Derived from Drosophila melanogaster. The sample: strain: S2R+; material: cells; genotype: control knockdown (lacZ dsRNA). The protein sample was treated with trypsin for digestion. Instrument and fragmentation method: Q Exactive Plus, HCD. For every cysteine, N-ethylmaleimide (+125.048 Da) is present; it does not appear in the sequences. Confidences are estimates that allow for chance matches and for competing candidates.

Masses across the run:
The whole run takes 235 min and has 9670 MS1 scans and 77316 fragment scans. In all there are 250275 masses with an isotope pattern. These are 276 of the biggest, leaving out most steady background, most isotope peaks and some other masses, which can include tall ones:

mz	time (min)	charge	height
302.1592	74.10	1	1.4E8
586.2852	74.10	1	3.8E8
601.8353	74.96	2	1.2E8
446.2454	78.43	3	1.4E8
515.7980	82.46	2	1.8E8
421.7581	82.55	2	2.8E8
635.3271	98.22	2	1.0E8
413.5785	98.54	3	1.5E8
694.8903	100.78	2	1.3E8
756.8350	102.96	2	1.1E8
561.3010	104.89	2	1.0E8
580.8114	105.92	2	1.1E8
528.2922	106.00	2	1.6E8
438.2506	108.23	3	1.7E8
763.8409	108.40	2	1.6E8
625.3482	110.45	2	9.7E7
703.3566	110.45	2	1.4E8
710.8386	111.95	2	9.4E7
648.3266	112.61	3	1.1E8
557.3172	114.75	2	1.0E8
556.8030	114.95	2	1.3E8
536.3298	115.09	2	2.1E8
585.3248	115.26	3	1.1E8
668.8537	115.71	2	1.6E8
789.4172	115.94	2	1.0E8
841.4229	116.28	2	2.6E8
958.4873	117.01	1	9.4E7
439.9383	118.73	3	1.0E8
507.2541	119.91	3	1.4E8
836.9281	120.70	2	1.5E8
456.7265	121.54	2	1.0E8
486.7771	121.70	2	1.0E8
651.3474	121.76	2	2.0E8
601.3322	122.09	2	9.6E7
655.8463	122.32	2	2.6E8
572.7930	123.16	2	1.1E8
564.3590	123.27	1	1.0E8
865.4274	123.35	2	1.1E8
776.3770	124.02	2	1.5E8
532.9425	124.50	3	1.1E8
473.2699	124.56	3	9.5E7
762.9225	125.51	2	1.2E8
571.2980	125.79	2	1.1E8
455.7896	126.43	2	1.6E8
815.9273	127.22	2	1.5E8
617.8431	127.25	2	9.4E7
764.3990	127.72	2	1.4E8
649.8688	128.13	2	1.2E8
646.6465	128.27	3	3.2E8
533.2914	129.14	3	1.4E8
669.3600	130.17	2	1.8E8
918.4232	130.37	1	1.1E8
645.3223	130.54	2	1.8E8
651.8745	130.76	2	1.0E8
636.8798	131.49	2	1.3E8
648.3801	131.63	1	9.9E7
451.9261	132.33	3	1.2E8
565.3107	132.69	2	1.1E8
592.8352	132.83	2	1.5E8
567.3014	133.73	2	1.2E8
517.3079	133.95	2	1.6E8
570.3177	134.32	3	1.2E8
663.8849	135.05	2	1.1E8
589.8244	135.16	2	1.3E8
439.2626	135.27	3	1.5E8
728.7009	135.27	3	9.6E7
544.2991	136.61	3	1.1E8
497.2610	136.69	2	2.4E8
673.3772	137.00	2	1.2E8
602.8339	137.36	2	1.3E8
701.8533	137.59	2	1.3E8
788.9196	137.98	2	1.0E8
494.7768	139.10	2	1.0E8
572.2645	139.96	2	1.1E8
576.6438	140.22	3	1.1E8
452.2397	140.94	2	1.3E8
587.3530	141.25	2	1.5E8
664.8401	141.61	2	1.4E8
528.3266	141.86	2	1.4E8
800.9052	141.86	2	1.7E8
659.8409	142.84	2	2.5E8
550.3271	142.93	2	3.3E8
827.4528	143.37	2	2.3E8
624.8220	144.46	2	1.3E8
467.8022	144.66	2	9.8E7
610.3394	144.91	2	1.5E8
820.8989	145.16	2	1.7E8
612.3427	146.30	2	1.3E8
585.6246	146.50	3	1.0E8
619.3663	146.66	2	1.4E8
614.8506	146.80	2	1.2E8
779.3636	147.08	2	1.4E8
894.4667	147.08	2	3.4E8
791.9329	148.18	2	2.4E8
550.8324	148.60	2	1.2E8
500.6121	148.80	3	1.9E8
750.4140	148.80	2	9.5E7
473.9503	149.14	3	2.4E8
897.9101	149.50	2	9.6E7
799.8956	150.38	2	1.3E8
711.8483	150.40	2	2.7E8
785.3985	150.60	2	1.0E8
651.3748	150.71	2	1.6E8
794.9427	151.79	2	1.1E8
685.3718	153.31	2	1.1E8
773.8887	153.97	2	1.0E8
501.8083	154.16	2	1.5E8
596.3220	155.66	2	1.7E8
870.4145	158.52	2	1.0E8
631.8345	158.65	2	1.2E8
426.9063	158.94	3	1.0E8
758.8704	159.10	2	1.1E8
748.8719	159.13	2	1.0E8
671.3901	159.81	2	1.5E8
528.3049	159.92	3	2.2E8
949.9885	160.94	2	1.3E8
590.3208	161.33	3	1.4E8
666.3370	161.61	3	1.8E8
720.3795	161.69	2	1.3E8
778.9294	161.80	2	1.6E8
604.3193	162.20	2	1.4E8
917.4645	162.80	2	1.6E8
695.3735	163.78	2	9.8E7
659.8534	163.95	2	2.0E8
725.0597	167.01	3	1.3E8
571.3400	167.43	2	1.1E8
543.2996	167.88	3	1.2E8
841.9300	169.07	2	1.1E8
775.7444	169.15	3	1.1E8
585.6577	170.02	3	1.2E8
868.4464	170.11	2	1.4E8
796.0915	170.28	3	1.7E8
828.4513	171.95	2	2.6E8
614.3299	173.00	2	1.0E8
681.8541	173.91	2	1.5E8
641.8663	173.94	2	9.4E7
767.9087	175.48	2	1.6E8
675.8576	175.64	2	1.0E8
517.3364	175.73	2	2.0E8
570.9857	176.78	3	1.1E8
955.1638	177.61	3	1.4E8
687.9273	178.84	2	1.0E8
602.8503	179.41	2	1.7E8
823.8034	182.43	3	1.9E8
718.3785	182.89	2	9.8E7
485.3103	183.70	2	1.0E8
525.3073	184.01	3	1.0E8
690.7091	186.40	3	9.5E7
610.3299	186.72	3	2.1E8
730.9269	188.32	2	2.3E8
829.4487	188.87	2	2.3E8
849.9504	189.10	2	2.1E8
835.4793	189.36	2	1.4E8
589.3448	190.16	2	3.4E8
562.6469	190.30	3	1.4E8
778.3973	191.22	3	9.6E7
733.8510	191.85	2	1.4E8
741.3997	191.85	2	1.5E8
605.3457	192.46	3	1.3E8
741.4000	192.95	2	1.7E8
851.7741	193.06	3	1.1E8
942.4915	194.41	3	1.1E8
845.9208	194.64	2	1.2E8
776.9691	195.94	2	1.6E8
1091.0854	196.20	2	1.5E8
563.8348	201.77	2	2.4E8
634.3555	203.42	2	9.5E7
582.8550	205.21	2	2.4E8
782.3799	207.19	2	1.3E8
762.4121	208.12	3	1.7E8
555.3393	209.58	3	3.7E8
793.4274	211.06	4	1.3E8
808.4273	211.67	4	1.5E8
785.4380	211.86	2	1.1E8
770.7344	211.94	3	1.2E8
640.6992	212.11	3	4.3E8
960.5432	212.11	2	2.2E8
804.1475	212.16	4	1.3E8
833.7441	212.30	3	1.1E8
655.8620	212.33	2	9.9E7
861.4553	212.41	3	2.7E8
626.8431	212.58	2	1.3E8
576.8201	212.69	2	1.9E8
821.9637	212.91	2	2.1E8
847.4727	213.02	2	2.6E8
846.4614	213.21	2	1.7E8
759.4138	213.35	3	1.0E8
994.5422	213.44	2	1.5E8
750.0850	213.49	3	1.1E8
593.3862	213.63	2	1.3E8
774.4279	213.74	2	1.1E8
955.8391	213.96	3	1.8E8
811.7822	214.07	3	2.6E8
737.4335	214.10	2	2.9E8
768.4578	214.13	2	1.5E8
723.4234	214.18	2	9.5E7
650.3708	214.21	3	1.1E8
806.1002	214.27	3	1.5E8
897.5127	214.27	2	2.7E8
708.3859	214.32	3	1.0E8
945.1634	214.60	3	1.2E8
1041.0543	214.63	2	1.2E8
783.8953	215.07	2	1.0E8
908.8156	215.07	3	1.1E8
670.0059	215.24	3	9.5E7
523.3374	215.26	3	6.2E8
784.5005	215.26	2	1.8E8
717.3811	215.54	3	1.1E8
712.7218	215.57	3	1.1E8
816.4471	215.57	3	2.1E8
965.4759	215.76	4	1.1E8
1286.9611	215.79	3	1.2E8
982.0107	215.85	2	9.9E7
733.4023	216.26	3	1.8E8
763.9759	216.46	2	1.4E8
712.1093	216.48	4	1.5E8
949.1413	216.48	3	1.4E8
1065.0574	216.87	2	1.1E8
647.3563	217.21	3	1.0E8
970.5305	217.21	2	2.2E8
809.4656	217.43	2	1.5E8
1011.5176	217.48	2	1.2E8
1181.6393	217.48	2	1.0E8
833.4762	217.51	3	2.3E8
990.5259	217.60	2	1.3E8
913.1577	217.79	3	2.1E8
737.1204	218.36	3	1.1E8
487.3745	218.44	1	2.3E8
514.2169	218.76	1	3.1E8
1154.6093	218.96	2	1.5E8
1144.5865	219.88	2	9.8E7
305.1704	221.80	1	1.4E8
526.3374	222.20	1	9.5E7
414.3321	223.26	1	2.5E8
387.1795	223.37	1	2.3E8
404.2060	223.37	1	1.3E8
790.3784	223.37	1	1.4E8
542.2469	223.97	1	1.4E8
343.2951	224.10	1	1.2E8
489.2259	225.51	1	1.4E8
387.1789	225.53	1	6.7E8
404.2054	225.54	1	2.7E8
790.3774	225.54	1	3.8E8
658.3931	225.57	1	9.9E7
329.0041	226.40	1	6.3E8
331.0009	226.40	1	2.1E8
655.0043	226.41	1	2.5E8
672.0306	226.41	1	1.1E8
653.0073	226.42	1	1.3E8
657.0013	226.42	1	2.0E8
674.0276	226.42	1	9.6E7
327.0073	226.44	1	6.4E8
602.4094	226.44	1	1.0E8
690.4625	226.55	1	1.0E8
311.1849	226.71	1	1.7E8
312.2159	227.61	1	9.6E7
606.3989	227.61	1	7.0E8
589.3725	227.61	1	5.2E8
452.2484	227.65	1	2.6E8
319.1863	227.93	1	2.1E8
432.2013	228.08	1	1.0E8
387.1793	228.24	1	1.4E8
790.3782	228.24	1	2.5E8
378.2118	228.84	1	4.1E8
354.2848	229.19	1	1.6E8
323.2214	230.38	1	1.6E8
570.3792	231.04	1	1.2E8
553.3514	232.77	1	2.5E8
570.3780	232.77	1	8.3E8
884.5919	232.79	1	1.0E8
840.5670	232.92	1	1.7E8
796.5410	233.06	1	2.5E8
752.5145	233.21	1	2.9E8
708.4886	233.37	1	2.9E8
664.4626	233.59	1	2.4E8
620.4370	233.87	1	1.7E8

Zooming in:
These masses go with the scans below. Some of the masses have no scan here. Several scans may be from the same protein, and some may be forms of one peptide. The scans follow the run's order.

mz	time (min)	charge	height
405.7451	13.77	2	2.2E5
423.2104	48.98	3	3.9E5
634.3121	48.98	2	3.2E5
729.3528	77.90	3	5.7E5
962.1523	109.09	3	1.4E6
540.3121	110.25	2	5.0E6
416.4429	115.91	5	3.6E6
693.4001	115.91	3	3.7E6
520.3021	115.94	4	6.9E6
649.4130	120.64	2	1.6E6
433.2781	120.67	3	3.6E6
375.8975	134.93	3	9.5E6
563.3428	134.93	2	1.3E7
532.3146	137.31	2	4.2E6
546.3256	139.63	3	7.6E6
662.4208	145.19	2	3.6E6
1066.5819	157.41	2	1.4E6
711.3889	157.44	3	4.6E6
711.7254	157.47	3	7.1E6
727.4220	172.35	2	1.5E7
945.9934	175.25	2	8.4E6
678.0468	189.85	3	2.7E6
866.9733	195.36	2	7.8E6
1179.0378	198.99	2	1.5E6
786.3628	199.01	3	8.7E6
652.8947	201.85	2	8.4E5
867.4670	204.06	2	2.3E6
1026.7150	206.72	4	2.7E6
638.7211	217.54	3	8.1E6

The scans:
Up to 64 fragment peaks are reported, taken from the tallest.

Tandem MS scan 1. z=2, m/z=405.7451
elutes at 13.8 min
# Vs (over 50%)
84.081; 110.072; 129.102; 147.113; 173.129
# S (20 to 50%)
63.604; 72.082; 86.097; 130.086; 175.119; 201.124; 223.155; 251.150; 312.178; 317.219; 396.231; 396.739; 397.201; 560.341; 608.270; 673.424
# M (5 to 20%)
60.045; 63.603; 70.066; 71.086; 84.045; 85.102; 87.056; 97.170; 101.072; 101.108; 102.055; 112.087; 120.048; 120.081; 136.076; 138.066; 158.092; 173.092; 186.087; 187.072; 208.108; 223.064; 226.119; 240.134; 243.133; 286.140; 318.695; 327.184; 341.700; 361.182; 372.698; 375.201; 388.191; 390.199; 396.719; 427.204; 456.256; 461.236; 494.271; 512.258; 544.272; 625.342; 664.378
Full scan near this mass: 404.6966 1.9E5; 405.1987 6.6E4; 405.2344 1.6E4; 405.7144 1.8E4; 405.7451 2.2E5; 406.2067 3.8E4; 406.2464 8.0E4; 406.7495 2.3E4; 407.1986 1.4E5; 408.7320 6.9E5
Candidate: HLKDGLK
Posterior probability: 95%
Fragment annotation:
mz,ion
84.081,imm(K-NH3)
86.097,imm(L/I)
101.108,imm(K)
110.072,imm(H)
129.102,y1-H2O
130.086,y1-NH3
147.113,y1
223.155,a2
251.150,b2
286.140,int(DGL)
317.219,y3
396.739,precursor-H2O^2+
494.271,b4
560.341,y5
664.378,b6
673.424,y6

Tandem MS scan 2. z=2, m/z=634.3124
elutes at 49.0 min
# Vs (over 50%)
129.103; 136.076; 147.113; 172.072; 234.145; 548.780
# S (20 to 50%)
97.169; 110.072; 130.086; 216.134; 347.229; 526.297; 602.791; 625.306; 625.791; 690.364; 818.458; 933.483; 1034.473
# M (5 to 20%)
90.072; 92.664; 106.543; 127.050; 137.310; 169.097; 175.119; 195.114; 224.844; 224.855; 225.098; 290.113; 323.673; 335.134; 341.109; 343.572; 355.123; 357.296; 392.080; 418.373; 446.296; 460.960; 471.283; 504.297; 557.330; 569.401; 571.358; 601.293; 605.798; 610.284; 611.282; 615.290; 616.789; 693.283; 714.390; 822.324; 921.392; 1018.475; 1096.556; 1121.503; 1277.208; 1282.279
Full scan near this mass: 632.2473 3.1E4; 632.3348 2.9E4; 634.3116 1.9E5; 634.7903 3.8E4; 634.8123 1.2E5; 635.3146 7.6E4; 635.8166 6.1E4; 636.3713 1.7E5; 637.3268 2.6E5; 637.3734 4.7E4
Candidate: GNYDKDEVLSK
Posterior probability: 99%
Fragment annotation:
mz,ion
129.103,y1-H2O
130.086,y1-NH3
136.076,imm(Y)
147.113,y1
172.072,b2
216.134,y2-H2O
234.145,y2
335.134,b3
347.229,y3
446.296,y4
548.780,y9^2+
557.330,y5-H2O
605.798,y10^2+
625.306,precursor-H2O^2+
625.791,precursor-NH3^2+
690.364,y6
693.283,b6
818.458,y7
822.324,b7
921.392,b8
933.483,y8
1034.473,b9
1096.556,y9
1121.503,b10

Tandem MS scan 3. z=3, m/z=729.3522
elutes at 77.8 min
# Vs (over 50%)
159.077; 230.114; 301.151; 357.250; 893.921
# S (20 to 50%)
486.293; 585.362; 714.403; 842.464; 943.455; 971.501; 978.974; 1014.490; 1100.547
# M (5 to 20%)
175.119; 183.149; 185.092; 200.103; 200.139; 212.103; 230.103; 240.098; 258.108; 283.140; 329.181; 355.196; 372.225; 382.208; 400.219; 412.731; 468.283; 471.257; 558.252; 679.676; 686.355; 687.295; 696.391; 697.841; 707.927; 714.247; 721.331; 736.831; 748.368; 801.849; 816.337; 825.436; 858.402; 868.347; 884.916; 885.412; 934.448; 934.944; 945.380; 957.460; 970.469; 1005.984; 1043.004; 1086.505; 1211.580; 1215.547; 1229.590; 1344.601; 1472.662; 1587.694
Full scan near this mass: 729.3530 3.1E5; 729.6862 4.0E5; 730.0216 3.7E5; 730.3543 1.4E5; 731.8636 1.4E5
Candidate: TGAAVAKDQDEEEQEVEPIK
Posterior probability: 99%
Fragment annotation:
mz,ion
159.077,b2
200.103,int(GAA)
200.139,int(AK)
212.103,b3-H2O
230.114,b3
240.098,int(EQ-H2O)
258.108,int(EQ)
283.140,b4-H2O
301.151,b4
357.250,y3
372.225,a5
382.208,b5-H2O
400.219,b5
412.731,y7-H2O^2+
468.283,y4-H2O
471.257,b6
486.293,y4
585.362,y5
696.391,y6-H2O
714.403,y6
736.831,b14^2+
825.436,y7-NH3
842.464,y7
858.402,y14^2+
884.916,y15-H2O^2+
885.412,y15-NH3^2+
893.921,y15^2+
934.448,y16-H2O^2+
934.944,y16-NH3^2+
943.455,y16^2+
957.460,b10
970.469,y17-NH3^2+
971.501,y8
978.974,y17^2+
1005.984,y18-NH3^2+
1014.490,y18^2+
1043.004,y19^2+
1086.505,b11
1100.547,y9
1211.580,y10-H2O
1215.547,b12
1229.590,y10
1344.601,b13
1472.662,b14
1587.694,y13

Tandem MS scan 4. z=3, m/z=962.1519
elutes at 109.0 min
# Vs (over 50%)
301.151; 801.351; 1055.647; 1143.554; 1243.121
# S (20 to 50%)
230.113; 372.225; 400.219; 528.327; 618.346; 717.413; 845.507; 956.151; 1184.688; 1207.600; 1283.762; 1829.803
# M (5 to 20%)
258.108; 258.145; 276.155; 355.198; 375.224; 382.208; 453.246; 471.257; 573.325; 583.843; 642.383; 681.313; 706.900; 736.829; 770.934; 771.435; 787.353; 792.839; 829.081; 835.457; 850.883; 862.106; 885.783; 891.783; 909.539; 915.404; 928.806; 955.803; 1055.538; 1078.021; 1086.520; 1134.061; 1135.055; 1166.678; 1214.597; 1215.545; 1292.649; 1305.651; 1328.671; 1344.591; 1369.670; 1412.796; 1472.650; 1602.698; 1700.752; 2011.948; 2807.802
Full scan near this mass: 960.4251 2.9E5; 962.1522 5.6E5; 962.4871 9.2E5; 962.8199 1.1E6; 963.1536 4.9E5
Against scan 3, the neutral mass is about 698.40 Da heavier. The peaks in common include scan 3's b3, b4, b5, b6, b12, b13, b14 and b14^2+. Moved by the same mass, divided by the ion's charge: scan 3's y3 to 1055.647 (y10 here), y4 to 1184.688 (y11 here), y5 to 1283.762 (y12 here), y6 to 1412.796 (y13 here), y14^2+ to 1207.600 (y21^2+ here).
Candidate: TGAAVAKDQDEEEQEVEPIKVGSVVEK
Posterior probability: 99%
Fragment annotation:
mz,ion
230.113,b3
258.108,int(EQ)
258.145,y2-H2O
276.155,y2
301.151,b4
372.225,a5
375.224,y3
382.208,b5-H2O
400.219,b5
453.246,b6-H2O
471.257,b6
528.327,y10^2+
583.843,y11-H2O^2+
618.346,y6
642.383,y12^2+
706.900,y13^2+
717.413,y7
736.829,b14^2+
770.934,y14^2+
771.435,y14^2+ 13C
792.839,b15-NH3^2+
801.351,b15^2+
835.457,y15^2+
845.507,y8
850.883,b16^2+
885.783,y24^3+
915.404,b17^2+
956.151,precursor-H2O^3+
1055.647,y10
1134.061,b21^2+
1143.554,y20^2+
1166.678,y11-H2O
1184.688,y11
1207.600,y21^2+
1215.545,b12
1243.121,y22^2+
1283.762,y12
1292.649,y23^2+
1344.591,b13
1369.670,b26^2+
1412.796,y13
1472.650,b14
1700.752,b16
1829.803,b17

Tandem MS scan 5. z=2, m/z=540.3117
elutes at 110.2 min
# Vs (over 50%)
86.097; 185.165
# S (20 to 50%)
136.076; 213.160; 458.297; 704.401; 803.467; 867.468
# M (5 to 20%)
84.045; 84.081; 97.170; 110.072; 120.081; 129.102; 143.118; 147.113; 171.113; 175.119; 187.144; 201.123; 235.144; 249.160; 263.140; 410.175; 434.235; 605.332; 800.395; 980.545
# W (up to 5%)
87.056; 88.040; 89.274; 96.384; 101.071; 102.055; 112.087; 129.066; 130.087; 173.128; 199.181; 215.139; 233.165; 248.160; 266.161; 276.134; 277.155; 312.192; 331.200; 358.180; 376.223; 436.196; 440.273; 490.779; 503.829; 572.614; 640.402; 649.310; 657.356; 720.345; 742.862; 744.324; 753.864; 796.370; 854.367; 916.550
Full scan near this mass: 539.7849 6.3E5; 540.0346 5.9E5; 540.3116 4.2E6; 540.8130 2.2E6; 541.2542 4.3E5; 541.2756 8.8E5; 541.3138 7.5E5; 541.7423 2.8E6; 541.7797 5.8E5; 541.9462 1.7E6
Candidate: VLYVM[Oxidation]PLTK
Posterior probability: 99%
Fragment annotation:
mz,ion
84.081,imm(K-NH3)
86.097,imm(L/I)
129.102,y1-H2O
130.087,y1-NH3
136.076,imm(Y)
147.113,y1
185.165,a2
187.144,int(LT-CO)
213.160,b2
215.139,int(LT)
235.144,int(YV-CO)
248.160,y2
249.160,int(LY-CO)
263.140,int(YV)
277.155,int(LY)
312.192,int(PLT)
358.180,int(M[Oxidation]PL)
376.223,b3
410.175,int(YVM[Oxidation])
434.235,y7^2+
458.297,y4
490.779,y8^2+
605.332,y5
640.402,y6-CH4SO
704.401,y6
803.467,y7-CH4SO
867.468,y7
916.550,y8-CH4SO
980.545,y8

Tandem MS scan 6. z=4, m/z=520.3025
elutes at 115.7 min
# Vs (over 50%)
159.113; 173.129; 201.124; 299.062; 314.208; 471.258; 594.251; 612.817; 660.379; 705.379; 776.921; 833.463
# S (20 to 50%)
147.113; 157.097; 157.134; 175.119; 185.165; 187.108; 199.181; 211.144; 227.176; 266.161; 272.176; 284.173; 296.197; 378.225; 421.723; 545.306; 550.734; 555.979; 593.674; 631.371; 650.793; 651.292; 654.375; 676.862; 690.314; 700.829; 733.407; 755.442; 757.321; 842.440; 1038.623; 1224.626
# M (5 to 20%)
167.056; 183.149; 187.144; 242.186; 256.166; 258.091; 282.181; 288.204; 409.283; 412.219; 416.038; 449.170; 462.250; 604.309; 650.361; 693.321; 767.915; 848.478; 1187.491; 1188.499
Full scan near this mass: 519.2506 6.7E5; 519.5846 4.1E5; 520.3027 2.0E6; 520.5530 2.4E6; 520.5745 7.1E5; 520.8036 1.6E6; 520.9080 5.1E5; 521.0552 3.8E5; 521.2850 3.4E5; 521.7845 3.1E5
Candidate: VSLLLSLKPADVHGNLHHK
Posterior probability: 99%
Fragment annotation:
mz,ion
147.113,y1
159.113,a2
173.129,int(SL-CO)
187.108,b2
199.181,int(LL-CO)
201.124,int(SL)
227.176,int(LL)
242.186,int(LK)
266.161,y2-H2O
282.181,b3-H2O
284.173,y2
296.197,int(SLL-H2O)
314.208,int(SLL)
412.219,int(KPAD)
421.723,y7^2+
471.258,y8^2+
555.979,y15^3+
593.674,y16^3+
604.309,y11-NH3^2+
612.817,y11^2+
631.371,y17^3+
660.379,y18^3+
676.862,y12^2+
705.379,y6
733.407,y13^2+
767.915,y14-H2O^2+
776.921,y14^2+
833.463,y15^2+
842.440,y7
1224.626,y11

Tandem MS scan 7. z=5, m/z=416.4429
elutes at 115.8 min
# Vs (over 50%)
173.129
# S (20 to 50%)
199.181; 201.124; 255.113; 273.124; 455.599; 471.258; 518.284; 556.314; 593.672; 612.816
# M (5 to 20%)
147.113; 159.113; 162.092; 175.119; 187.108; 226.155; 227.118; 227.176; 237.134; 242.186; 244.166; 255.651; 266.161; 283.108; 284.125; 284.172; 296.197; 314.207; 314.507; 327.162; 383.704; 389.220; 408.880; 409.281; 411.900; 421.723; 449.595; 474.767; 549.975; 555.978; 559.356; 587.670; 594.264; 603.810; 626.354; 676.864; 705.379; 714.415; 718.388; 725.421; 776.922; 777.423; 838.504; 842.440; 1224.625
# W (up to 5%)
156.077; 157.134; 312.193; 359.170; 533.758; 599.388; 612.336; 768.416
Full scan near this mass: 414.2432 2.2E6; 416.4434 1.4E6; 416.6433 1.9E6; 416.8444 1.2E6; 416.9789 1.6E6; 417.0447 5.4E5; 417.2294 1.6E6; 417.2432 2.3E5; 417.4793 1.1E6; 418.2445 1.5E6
Same neutral mass as scan 6, in a different charge state and at about the same time. Shared peaks include scan 6's y7^2+, y8^2+, y11, y11^2+, y12^2+, y14^2+, y15^3+ and y16^3+.
Candidate: VSLLLSLKPADVHGNLHHK
Posterior probability: 99%
Fragment annotation:
mz,ion
147.113,y1
159.113,a2
187.108,b2
266.161,y2-H2O
284.125,int(PAD)
284.172,y2
296.197,int(SLL-H2O)
314.207,int(SLL)
314.507,y8^3+
408.880,y11^3+
421.723,y7^2+
471.258,y8^2+
518.284,y14^3+
555.978,y15^3+
556.314,y15^3+ 13C
593.672,y16^3+
603.810,y11-H2O^2+
612.816,y11^2+
676.864,y12^2+
705.379,y6
776.922,y14^2+
777.423,y14^2+ 13C
842.440,y7
1224.625,y11

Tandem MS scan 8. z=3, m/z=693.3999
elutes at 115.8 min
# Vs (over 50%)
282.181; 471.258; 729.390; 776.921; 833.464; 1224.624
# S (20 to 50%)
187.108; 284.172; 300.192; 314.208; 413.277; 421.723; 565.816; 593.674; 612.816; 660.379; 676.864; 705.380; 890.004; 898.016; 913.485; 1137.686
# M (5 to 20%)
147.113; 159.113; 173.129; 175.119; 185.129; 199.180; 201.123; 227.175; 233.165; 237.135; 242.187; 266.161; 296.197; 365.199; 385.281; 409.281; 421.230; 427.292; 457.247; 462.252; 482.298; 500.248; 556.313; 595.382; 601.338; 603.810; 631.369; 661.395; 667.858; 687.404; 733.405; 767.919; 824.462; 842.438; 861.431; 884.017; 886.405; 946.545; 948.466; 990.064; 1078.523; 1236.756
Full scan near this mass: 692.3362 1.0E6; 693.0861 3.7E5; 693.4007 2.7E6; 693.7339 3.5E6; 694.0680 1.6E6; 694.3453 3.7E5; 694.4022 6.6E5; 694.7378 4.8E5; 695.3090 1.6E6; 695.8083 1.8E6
The same neutral mass as scan 7, in a different charge state and at about the same time. Shared peaks include scan 7's y7, y7^2+, y8^2+, y11, y11^2+, y12^2+, y14^2+ and y16^3+.
Candidate: VSLLLSLKPADVHGNLHHK
Posterior probability: 99%
Fragment annotation:
mz,ion
147.113,y1
159.113,a2
173.129,int(SL-CO)
187.108,b2
199.180,int(LL-CO)
201.123,int(SL)
227.175,int(LL)
237.135,int(VH)
242.187,int(LK)
266.161,y2-H2O
282.181,b3-H2O
284.172,y2
296.197,int(SLL-H2O)
300.192,b3
314.208,int(SLL)
385.281,a4
413.277,b4
421.230,y3
421.723,y7^2+
427.292,int(SLLL)
471.258,y8^2+
593.674,y16^3+
595.382,b6-H2O
603.810,y11-H2O^2+
612.816,y11^2+
631.369,y17^3+
660.379,y18^3+
667.858,y12-H2O^2+
676.864,y12^2+
705.380,y6
733.405,y13^2+
767.919,y14-H2O^2+
776.921,y14^2+
824.462,y15-H2O^2+
833.464,y15^2+
842.438,y7
890.004,y16^2+
898.016,b17^2+
946.545,y17^2+
990.064,y18^2+
1137.686,b11
1224.624,y11
1236.756,b12

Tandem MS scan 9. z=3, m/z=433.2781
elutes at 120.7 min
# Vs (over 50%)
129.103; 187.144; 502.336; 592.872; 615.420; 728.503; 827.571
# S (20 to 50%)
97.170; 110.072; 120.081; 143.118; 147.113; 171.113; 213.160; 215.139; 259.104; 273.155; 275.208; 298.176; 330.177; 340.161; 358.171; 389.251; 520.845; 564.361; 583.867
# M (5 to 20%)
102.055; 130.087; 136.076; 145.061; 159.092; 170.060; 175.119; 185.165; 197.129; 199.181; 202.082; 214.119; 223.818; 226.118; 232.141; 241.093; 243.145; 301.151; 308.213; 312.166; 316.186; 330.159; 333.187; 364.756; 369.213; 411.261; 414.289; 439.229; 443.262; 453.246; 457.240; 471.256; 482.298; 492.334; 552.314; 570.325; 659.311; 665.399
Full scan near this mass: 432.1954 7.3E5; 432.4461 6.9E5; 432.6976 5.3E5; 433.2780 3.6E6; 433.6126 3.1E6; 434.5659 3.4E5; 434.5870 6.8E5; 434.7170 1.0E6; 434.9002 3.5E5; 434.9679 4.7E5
Candidate: LGSGGVVLLLNKK
Posterior probability: 99%
Fragment annotation:
mz,ion
129.103,y1-H2O
130.087,y1-NH3
143.118,a2
145.061,int(GS)
147.113,y1
171.113,b2
185.165,int(VL-CO)
202.082,int(GSG)
213.160,int(VL)
214.119,int(GGV)
243.145,int(NK)
259.104,int(GSGG)
275.208,y2
301.151,int(SGGV)
308.213,y5^2+
364.756,y6^2+
389.251,y3
414.289,y7^2+
443.262,a6
453.246,b6-H2O
471.256,b6
492.334,y9^2+
502.336,y4
520.845,y10^2+
552.314,b7-H2O
564.361,y11^2+
570.325,b7
583.867,y12-H2O^2+
592.872,y12^2+
615.420,y5
665.399,b8-H2O
728.503,y6
827.571,y7

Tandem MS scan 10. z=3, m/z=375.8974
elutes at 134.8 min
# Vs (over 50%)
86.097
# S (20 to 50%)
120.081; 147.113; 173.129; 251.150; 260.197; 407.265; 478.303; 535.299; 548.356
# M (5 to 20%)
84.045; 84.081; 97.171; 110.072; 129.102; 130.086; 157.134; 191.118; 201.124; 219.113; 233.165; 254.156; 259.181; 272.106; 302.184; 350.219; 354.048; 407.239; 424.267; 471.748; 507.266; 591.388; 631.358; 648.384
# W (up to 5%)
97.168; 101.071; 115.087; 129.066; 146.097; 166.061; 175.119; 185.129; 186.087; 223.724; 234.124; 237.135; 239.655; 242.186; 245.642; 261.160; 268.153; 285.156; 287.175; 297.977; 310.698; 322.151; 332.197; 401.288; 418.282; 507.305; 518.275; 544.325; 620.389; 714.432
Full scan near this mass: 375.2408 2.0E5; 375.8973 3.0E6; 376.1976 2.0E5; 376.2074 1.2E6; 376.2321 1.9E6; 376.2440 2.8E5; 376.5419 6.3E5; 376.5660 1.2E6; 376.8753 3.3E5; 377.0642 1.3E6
Candidate: LHVGQLAFLK
Posterior probability: 99%
Fragment annotation:
mz,ion
84.045,imm(Q-NH3)
84.081,imm(K-NH3)
86.097,imm(L/I)
101.071,imm(Q)
110.072,imm(H)
120.081,imm(F)
129.102,y1-H2O
130.086,y1-NH3
147.113,y1
157.134,int(LA-CO)
185.129,int(LA)
186.087,int(GQ)
191.118,int(AF-CO)
219.113,int(AF)
233.165,int(FL-CO)
237.135,int(HV)
239.655,y4^2+
242.186,y2-H2O
251.150,b2
260.197,y2
261.160,int(FL)
268.153,b5^2+
285.156,int(VGQ)
332.197,int(LAF)
350.219,b3
407.239,b4
407.265,y3
478.303,y4
507.305,a5
518.275,b5-NH3
535.299,b5
591.388,y5
620.389,a6
631.358,b6-NH3
648.384,b6

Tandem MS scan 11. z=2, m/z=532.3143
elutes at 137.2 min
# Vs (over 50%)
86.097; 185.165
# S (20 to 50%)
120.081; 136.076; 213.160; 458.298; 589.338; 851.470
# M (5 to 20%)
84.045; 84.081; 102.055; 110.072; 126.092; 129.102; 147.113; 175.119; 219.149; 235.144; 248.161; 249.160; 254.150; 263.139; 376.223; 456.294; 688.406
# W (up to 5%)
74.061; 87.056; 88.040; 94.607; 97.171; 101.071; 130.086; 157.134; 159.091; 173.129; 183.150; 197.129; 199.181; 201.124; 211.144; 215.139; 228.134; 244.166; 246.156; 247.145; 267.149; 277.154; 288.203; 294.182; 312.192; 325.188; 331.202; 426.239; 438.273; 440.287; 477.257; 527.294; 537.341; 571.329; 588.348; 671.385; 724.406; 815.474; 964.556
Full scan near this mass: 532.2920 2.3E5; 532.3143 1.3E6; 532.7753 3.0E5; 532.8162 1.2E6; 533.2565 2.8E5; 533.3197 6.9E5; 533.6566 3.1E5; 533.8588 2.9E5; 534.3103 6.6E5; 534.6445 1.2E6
Compared with scan 5, the neutral mass is about 15.99 Da lighter. The peaks in common include that scan's b2, b3, y1, y2 and y4. Moved by the same mass, divided by the ion's charge: scan 5's y5 to 589.338, y6 to 688.406, y7 to 851.470, y7^2+ to 426.239, y8 to 964.556.
Candidate: VLYVMPLTK
Posterior probability: 99%
Fragment annotation:
mz,ion
74.061,imm(T)
84.081,imm(K-NH3)
86.097,imm(L/I)
129.102,y1-H2O
130.086,y1-NH3
136.076,imm(Y)
147.113,y1
183.150,int(PL-CO)
185.165,a2
197.129,int(LT-H2O)
211.144,int(PL)
213.160,b2
215.139,int(LT)
235.144,int(YV-CO)
248.161,y2
249.160,int(LY-CO)
263.139,int(YV)
277.154,int(LY)
294.182,int(PLT-H2O)
312.192,int(PLT)
376.223,b3
426.239,y7^2+
440.287,y4-H2O
458.298,y4
571.329,y5-H2O
589.338,y5
671.385,y6-NH3
688.406,y6
851.470,y7
964.556,y8

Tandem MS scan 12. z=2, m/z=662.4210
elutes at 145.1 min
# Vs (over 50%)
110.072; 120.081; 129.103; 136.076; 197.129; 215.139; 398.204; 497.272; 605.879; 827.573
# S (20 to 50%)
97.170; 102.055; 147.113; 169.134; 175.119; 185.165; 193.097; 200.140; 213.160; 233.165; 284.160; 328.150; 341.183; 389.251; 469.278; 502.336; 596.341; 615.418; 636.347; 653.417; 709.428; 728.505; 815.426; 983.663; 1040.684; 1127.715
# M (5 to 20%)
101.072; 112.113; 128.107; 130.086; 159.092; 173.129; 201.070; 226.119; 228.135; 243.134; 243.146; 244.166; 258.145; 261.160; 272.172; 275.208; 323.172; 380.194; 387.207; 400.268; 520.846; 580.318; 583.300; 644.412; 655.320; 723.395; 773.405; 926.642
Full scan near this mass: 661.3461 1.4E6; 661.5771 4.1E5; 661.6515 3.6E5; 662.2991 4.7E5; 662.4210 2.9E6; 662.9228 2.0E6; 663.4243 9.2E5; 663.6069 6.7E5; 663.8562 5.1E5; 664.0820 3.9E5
Compared with scan 9, the neutral mass is about 26.01 Da heavier. The peaks in common include scan 9's y1, y2, y3, y4, y5, y6, y7 and y10^2+. Moved by the same mass: scan 9's b2 to 197.129, b6 to 497.272, b7 to 596.341.
Candidate: [Delta:H(2)C(2)]-LGSGGVVLLLNKK
Posterior probability: 70%
Fragment annotation:
mz,ion
112.113,a1
129.103,y1-H2O
130.086,y1-NH3
147.113,y1
169.134,a2
185.165,int(VL-CO)
197.129,b2
200.140,int(LN-CO)
213.160,int(VL)
228.135,int(LN)
243.146,int(NK)
275.208,y2
284.160,b3
323.172,b4-H2O
341.183,b4
380.194,b5-H2O
389.251,y3
398.204,b5
469.278,a6
497.272,b6
502.336,y4
520.846,y10^2+
596.341,b7
615.418,y5
653.417,precursor-H2O^2+
709.428,b8
728.505,y6
827.573,y7
926.642,y8
983.663,y9
1040.684,y10
1127.715,y11

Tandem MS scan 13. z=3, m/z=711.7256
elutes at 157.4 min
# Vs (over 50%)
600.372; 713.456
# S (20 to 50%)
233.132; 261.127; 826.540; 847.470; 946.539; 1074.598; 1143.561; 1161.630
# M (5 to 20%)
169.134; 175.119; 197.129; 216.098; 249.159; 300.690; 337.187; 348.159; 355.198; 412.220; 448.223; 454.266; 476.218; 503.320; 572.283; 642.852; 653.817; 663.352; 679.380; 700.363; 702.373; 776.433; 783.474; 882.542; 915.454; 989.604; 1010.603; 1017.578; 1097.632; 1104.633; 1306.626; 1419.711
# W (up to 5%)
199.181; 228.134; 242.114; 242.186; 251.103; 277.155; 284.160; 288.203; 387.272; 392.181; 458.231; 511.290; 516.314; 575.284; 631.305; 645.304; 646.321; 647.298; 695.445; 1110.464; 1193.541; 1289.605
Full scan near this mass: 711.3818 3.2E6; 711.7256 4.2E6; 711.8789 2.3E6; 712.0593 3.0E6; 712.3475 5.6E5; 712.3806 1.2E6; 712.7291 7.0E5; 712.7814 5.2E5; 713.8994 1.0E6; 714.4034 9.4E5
Candidate: IKSQNETNLDYILPGSIVK isolated at M+1
Posterior probability: 99%
Fragment annotation:
mz,ion
216.098,int(SQ)
228.134,int(NL)
242.114,int(PGS)
242.186,b2
277.155,b5-H2O^2+
300.690,y6^2+
355.198,int(LPGS)
392.181,int(LDY)
454.266,int(PGSIV)
458.231,b8^2+
503.320,y5
572.283,b10^2+
600.372,y6
645.304,b11-NH3^2+
653.817,b11^2+
695.445,y7-H2O
700.363,b6
713.456,y7
826.540,y8
915.454,b8
989.604,y9
1104.633,y10
1143.561,b10
1289.605,b11-NH3
1306.626,b11
1419.711,b12

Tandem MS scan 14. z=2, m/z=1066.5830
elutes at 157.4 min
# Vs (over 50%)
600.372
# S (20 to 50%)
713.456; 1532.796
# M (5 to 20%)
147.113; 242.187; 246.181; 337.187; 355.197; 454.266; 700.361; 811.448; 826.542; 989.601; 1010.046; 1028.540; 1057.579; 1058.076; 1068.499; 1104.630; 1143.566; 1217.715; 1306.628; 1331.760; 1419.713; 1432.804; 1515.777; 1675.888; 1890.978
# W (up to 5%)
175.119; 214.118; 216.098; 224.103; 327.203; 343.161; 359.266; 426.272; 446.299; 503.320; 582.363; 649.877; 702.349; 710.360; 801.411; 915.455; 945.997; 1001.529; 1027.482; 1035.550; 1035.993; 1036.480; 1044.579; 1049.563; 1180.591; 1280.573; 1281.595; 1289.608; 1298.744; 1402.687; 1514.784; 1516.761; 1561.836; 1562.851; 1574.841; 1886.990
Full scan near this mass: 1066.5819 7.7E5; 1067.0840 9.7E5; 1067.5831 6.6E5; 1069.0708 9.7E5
Candidate: IKSQNETNLDYILPGSIVK
Posterior probability: 99%
Fragment annotation:
mz,ion
147.113,y1
216.098,int(SQ)
242.187,b2
246.181,y2
343.161,int(NLD)
355.197,int(LPGS)
359.266,y3
446.299,y4
454.266,int(PGSIV)
503.320,y5
582.363,y6-H2O
600.372,y6
700.361,b6
710.360,b12^2+
713.456,y7
801.411,b7
826.542,y8
915.455,b8
945.997,y17^2+
989.601,y9
1001.529,y18-NH3^2+
1010.046,y18^2+
1028.540,b9
1057.579,precursor-H2O^2+
1058.076,precursor-NH3^2+
1104.630,y10
1143.566,b10
1217.715,y11
1289.608,b11-NH3
1306.628,b11
1331.760,y12
1402.687,b12-NH3
1419.713,b12
1432.804,y13
1514.784,b13-H2O
1515.777,b13-NH3
1532.796,b13
1561.836,y14
1562.851,y14 13C
1675.888,y15
1886.990,b17
1890.978,y17

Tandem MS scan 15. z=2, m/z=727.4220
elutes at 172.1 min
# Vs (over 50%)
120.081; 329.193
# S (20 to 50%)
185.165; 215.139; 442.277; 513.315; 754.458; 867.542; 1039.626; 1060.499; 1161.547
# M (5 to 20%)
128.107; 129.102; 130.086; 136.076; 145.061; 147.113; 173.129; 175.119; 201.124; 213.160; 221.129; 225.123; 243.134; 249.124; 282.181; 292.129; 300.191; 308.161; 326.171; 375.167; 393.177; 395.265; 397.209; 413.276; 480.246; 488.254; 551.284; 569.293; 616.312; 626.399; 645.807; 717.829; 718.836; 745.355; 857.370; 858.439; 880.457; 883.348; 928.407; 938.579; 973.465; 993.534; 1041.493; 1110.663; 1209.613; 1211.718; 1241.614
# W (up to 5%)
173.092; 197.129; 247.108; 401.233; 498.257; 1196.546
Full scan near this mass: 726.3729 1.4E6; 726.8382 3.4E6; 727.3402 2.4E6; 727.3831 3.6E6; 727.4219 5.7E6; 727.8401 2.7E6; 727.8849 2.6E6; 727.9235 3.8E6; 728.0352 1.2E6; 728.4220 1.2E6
Candidate: ELTATALQIALPGR
Posterior probability: 99%
Fragment annotation:
mz,ion
175.119,y1
215.139,a2
225.123,b2-H2O
243.134,b2
282.181,int(ALP)
326.171,b3-H2O
329.193,y3
395.265,int(IALP)
397.209,b4-H2O
442.277,y4
498.257,b5-H2O
513.315,y5
569.293,b6-H2O
626.399,y6
754.458,y7
867.542,y8
938.579,y9
1039.626,y10
1110.663,y11
1211.718,y12

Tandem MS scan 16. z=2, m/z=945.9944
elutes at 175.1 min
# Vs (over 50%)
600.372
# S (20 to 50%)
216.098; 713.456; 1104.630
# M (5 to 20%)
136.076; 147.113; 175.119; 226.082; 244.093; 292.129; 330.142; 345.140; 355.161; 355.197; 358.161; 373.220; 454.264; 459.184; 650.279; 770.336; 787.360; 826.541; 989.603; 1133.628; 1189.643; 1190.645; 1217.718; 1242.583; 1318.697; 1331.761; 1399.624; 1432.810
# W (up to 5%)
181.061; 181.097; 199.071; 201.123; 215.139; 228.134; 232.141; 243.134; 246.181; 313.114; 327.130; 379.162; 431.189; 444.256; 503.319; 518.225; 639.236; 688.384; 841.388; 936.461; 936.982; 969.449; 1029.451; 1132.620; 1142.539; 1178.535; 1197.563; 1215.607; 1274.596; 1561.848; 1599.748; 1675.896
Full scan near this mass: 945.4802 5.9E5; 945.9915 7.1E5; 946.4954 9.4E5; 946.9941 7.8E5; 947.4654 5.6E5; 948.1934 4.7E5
Against scan 14, the neutral mass is about 241.18 Da lighter. Recurring here: that scan's y8, y9, y10, y11, y12, y13, y14 and y15. Moved by the same mass: scan 14's b6 to 459.184 (b4 here), b9 to 787.360 (b7 here), b12 to 1178.535 (b10 here).
Candidate: SQNETNLDYILPGSIVK
Posterior probability: 99%
Fragment annotation:
mz,ion
136.076,imm(Y)
147.113,y1
199.071,b2-NH3
201.123,int(SI)
216.098,b2
226.082,int(NE-H2O)
228.134,int(NL)
244.093,int(NE)
246.181,y2
313.114,b3-NH3
327.130,int(NET-H2O)
330.142,b3
345.140,int(NET)
355.197,int(LPGS)
431.189,a4
454.264,int(PGSIV)
459.184,b4
503.319,y5
600.372,y6
713.456,y7
770.336,b7-NH3
787.360,b7
826.541,y8
936.982,precursor-H2O^2+
989.603,y9
1104.630,y10
1178.535,b10
1217.718,y11
1274.596,b11-NH3
1331.761,y12
1432.810,y13
1561.848,y14
1675.896,y15

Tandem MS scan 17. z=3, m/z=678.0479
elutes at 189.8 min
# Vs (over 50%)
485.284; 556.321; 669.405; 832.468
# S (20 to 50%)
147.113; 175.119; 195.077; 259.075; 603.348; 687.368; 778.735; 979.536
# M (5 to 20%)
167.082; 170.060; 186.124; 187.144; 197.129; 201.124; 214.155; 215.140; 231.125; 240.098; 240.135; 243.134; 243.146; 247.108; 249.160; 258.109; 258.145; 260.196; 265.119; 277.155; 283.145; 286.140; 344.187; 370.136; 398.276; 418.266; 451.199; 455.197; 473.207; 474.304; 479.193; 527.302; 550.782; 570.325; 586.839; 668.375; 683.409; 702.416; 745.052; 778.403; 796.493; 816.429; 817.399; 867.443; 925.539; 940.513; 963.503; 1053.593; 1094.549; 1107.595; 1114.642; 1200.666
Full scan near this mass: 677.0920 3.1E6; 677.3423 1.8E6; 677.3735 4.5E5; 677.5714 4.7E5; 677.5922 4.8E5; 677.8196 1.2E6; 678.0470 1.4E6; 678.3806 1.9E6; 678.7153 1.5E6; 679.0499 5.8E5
Candidate: IGKVN[Deamidated]GILEQFYLAPNVR
Posterior probability: 95%
Fragment annotation:
mz,ion
175.119,y1
186.124,int(GK)
215.140,int(LE-CO)
240.098,int(EQ-H2O)
243.134,int(LE)
243.146,y4^2+
258.109,int(EQ)
277.155,b6-NH3^2+
286.140,int(N[Deamidated]GI)
398.276,b4
485.284,y4
527.302,b10^2+
556.321,y5
570.325,b6
669.405,y6
683.409,b7
796.493,b8
832.468,y7
925.539,b9
979.536,y8
1053.593,b10
1107.595,y9
1200.666,b11

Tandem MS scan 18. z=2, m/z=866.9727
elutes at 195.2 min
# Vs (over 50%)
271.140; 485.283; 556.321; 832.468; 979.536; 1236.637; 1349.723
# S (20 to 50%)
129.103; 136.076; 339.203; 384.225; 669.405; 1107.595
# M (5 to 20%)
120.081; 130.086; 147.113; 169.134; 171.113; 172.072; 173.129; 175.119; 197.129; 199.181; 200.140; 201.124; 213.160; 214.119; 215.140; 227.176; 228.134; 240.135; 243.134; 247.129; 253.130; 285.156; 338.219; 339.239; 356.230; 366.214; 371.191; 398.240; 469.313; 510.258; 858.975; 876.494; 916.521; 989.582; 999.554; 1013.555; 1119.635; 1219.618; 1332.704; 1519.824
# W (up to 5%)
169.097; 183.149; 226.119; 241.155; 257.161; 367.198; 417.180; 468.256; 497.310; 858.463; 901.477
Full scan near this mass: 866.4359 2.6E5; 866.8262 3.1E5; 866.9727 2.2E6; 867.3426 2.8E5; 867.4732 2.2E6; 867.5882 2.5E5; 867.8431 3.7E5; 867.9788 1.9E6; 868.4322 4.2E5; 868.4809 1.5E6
Relative to scan 17, the neutral mass is about 299.19 Da lighter. Recurring here: that scan's y1, y4, y5, y6, y7, y8 and y9. Moved by the same mass: that scan's b6 to 271.140 (b3 here), b7 to 384.225 (b4 here), b8 to 497.310 (b5 here), b11 to 901.477 (b8 here).
Candidate: VNGILEQFYLAPNVR
Posterior probability: 99%
Fragment annotation:
mz,ion
120.081,imm(F)
136.076,imm(Y)
169.097,int(AP)
171.113,int(GI)
172.072,int(NG)
175.119,y1
199.181,int(IL-CO)
214.119,b2
215.140,int(LE-CO)
227.176,int(IL)
243.134,int(LE)
253.130,b3-H2O
257.161,y2-NH3
271.140,b3
285.156,int(NGI)
356.230,a4
366.214,b4-H2O
367.198,b4-NH3
371.191,int(LEQ)
384.225,b4
398.240,int(NGIL)
468.256,y4-NH3
469.313,a5
485.283,y4
497.310,b5
556.321,y5
669.405,y6
832.468,y7
858.463,precursor-NH3^2+
901.477,b8
979.536,y8
1107.595,y9
1219.618,y10-NH3
1236.637,y10
1332.704,y11-NH3
1349.723,y11
1519.824,y13

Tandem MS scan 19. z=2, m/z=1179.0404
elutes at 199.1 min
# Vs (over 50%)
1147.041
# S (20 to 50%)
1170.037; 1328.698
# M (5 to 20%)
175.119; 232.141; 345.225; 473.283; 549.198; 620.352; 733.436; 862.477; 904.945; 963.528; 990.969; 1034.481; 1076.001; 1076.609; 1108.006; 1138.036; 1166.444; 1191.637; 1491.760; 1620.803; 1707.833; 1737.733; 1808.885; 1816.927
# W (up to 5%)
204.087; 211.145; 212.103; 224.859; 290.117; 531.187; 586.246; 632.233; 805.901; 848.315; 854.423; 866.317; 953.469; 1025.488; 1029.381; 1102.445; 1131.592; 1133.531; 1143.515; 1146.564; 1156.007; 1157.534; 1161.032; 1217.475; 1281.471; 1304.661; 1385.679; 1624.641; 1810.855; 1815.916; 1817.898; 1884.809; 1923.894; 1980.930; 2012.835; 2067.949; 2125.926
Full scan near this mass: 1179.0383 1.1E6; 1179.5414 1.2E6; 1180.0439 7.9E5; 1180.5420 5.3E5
Candidate: AAM[Oxidation]SGDTSEYHDLTELFQLGR
Posterior probability: 99%
Fragment annotation:
mz,ion
175.119,y1
232.141,y2
290.117,b3
345.225,y3
473.283,y4
531.187,b6-H2O
549.198,b6
586.246,b7-CH4SO
620.352,y5
632.233,b7-H2O
733.436,y6
848.315,b9-H2O
854.423,y14^2+
862.477,y7
866.317,b9
904.945,y15^2+
963.528,y8
990.969,y17^2+
1025.488,y18-H2O^2+
1029.381,b10
1034.481,y18^2+
1076.001,y19-CH4SO^2+
1076.609,y9
1102.445,b11-CH4SO
1108.006,y19^2+
1143.515,y20^2+
1147.041,precursor-CH4SO^2+
1166.444,b11
1170.037,precursor-H2O^2+
1191.637,y10
1217.475,b12-CH4SO
1281.471,b12
1328.698,y11
1491.760,y12
1620.803,y13
1624.641,b15
1707.833,y14
1737.733,b16
1808.885,y15
1884.809,b17
1923.894,y16
1980.930,y17
2012.835,b18
2067.949,y18
2125.926,b19

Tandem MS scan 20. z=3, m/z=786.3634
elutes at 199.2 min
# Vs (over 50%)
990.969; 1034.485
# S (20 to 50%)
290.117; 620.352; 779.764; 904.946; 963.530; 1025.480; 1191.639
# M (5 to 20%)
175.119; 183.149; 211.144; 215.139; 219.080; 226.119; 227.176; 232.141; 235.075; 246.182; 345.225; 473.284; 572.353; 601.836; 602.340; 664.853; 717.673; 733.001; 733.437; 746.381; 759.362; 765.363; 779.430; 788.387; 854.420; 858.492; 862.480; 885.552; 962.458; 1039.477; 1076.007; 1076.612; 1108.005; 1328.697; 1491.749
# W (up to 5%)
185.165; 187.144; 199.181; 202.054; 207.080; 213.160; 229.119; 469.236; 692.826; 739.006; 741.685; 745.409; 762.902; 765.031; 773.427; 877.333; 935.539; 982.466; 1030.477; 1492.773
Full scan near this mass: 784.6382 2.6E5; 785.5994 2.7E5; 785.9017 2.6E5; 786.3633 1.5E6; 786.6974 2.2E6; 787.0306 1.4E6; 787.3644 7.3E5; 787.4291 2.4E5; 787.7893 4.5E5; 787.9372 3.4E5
The same neutral mass as scan 19, in a different charge state and at about the same time. Shared peaks include that scan's y10, y11, y12, y14^2+, y15^2+, y17^2+, y18^2+ and y19^2+.
Candidate: AAM[Oxidation]SGDTSEYHDLTELFQLGR
Posterior probability: 99%
Fragment annotation:
mz,ion
175.119,y1
187.144,int(LT-CO)
207.080,int(M[Oxidation]S-CO)
215.139,int(LT)
219.080,int(AM[Oxidation])
226.119,b3-CH4SO
229.119,int(DL)
232.141,y2
235.075,int(M[Oxidation]S)
290.117,b3
345.225,y3
473.284,y4
620.352,y5
664.853,y11^2+
733.437,y6
739.006,y19^3+
746.381,y12^2+
765.031,precursor-CH4SO^3+
765.363,precursor-CH4SO^3+ 13C
854.420,y14^2+
862.480,y7
904.946,y15^2+
962.458,y16^2+
963.530,y8
982.466,y17-NH3^2+
990.969,y17^2+
1025.480,y18-H2O^2+
1034.485,y18^2+
1076.007,y19-CH4SO^2+
1076.612,y9
1108.005,y19^2+
1191.639,y10
1328.697,y11
1491.749,y12

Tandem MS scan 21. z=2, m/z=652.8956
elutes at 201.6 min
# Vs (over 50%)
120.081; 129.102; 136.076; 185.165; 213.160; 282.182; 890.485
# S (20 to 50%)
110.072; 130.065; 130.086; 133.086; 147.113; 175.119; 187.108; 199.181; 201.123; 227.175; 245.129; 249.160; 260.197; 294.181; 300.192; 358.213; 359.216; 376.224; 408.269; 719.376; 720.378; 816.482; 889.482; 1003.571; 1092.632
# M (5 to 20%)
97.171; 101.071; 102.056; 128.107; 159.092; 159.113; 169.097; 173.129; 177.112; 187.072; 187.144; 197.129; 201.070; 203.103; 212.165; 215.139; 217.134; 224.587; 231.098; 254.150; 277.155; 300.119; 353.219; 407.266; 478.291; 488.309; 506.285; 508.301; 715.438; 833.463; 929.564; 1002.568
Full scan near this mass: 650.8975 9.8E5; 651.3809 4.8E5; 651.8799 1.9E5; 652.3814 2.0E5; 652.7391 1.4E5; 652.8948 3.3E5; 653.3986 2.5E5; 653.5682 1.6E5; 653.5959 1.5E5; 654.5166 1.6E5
Candidate: LVYLTLNLDIK
Posterior probability: 99%
Fragment annotation:
mz,ion
129.102,y1-H2O
130.086,y1-NH3
136.076,imm(Y)
147.113,y1
185.165,a2
213.160,b2
260.197,y2
358.213,b3-H2O
376.224,b3
488.309,y4
715.438,y6
816.482,y7
929.564,y8
1092.632,y9

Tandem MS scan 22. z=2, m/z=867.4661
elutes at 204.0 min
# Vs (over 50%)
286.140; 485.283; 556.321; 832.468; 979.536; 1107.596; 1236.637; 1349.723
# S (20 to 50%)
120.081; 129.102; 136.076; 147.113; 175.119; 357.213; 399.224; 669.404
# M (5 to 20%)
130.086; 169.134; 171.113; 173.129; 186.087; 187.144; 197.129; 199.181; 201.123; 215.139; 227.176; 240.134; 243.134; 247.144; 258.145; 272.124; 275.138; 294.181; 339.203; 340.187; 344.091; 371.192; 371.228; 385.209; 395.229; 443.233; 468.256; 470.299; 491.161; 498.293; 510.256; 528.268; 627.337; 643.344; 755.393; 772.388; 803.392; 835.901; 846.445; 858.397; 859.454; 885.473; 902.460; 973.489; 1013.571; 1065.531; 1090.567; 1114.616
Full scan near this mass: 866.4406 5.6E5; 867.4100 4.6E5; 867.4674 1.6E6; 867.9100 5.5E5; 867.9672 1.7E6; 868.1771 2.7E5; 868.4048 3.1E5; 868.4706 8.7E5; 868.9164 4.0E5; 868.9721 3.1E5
Relative to scan 18, the neutral mass is about 0.99 Da heavier. Shared peaks include scan 18's y4, y5, y6, y7, y8, y9, y10 and y11. Moved by the same mass: scan 18's b3 to 272.124, b4 to 385.209, b5 to 498.293, b8 to 902.460.
Candidate: VN[Deamidated]GILEQFYLAPNVR
Posterior probability: 98%
Fragment annotation:
mz,ion
120.081,imm(F)
136.076,imm(Y)
171.113,int(GI)
175.119,y1
199.181,int(IL-CO)
215.139,int(LE-CO)
227.176,int(IL)
243.134,int(LE)
272.124,b3
286.140,int(N[Deamidated]GI)
357.213,a4
371.192,int(LEQ)
385.209,b4
399.224,int(N[Deamidated]GIL)
468.256,y4-NH3
470.299,a5
485.283,y4
498.293,b5
556.321,y5
627.337,b6
669.404,y6
755.393,b7
832.468,y7
902.460,b8
979.536,y8
1065.531,b9
1090.567,y9-NH3
1107.596,y9
1236.637,y10
1349.723,y11

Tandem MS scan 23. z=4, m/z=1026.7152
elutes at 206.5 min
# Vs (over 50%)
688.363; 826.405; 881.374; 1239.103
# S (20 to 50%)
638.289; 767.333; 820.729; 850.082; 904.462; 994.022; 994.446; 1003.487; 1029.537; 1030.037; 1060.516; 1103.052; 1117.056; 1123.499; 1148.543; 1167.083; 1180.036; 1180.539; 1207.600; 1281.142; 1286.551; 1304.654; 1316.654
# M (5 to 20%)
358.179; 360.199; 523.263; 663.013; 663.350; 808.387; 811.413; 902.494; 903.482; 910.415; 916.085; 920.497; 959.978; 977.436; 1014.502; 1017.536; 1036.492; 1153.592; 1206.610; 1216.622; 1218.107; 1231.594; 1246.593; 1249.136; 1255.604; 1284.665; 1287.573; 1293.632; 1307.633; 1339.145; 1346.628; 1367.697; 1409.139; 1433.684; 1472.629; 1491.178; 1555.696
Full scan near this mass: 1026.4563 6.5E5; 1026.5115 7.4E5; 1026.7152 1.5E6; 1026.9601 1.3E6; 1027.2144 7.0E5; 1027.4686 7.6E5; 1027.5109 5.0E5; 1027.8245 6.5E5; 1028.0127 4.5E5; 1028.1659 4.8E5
Candidate: GSIM[Oxidation]NESFSAYVNEHHLANALDTLDAYELNEDYNAR isolated at M+1
Posterior probability: 80%
Fragment annotation:
mz,ion
360.199,y3
523.263,y4
638.289,y5
767.333,y6
881.374,y7
916.085,b25^3+
977.436,y8-NH3
1123.499,y9
1286.551,y10
1409.139,b26^2+
1472.629,y12

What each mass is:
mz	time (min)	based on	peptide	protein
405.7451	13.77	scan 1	HLKDGLK	Rrp5
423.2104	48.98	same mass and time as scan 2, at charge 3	GNYDKDEVLSK	Rrp5
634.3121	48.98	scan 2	GNYDKDEVLSK	Rrp5
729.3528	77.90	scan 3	TGAAVAKDQDEEEQEVEPIK	Rrp5
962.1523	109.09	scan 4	TGAAVAKDQDEEEQEVEPIKVGSVVEK	Rrp5
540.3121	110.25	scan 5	VLYVM[Oxidation]PLTK	Rrp5
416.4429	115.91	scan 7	VSLLLSLKPADVHGNLHHK	Rrp5
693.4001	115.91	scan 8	VSLLLSLKPADVHGNLHHK	Rrp5
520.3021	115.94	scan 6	VSLLLSLKPADVHGNLHHK	Rrp5
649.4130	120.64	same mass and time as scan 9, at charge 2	LGSGGVVLLLNKK	Rrp5
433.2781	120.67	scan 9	LGSGGVVLLLNKK	Rrp5
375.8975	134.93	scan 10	LHVGQLAFLK	Rrp5
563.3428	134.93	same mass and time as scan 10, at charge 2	LHVGQLAFLK	Rrp5
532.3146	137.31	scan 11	VLYVMPLTK	Rrp5
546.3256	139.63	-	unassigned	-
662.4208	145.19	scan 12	[Delta:H(2)C(2)]-LGSGGVVLLLNKK (uncertain)	Rrp5, if the peptide is right
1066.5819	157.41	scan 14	IKSQNETNLDYILPGSIVK	Rrp5
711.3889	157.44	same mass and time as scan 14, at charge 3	IKSQNETNLDYILPGSIVK	Rrp5
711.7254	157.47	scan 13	IKSQNETNLDYILPGSIVK isolated at M+1	Rrp5
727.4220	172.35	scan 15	ELTATALQIALPGR	Rrp5
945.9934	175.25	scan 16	SQNETNLDYILPGSIVK	Rrp5
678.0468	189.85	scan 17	IGKVN[Deamidated]GILEQFYLAPNVR	Rrp5
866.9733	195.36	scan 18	VNGILEQFYLAPNVR	Rrp5
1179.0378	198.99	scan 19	AAM[Oxidation]SGDTSEYHDLTELFQLGR	Rrp5
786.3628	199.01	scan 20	AAM[Oxidation]SGDTSEYHDLTELFQLGR	Rrp5
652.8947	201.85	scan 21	LVYLTLNLDIK	Rrp5
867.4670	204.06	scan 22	VN[Deamidated]GILEQFYLAPNVR	Rrp5
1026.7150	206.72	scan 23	GSIM[Oxidation]NESFSAYVNEHHLANALDTLDAYELNEDYNAR isolated at M+1 (uncertain)	Rrp5, if the peptide is right
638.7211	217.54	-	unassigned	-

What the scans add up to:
- Scans 1, 2, 3, 4, 5, 6, 7, 8, 9, 10, 11, 13, 14, 15, 16, 17, 18, 19, 20, 21 and 22: 15 peptides of rRNA biogenesis protein RRP5 (Rrp5, Q9VC94). These scans cover residues 83-96, 116-136, 153-171, 213-222, 247-265, 271-277, 314-360, 366-378, 394-404 and 468-485 of its 1430 residues. Scans 12 and 23 may belong here too.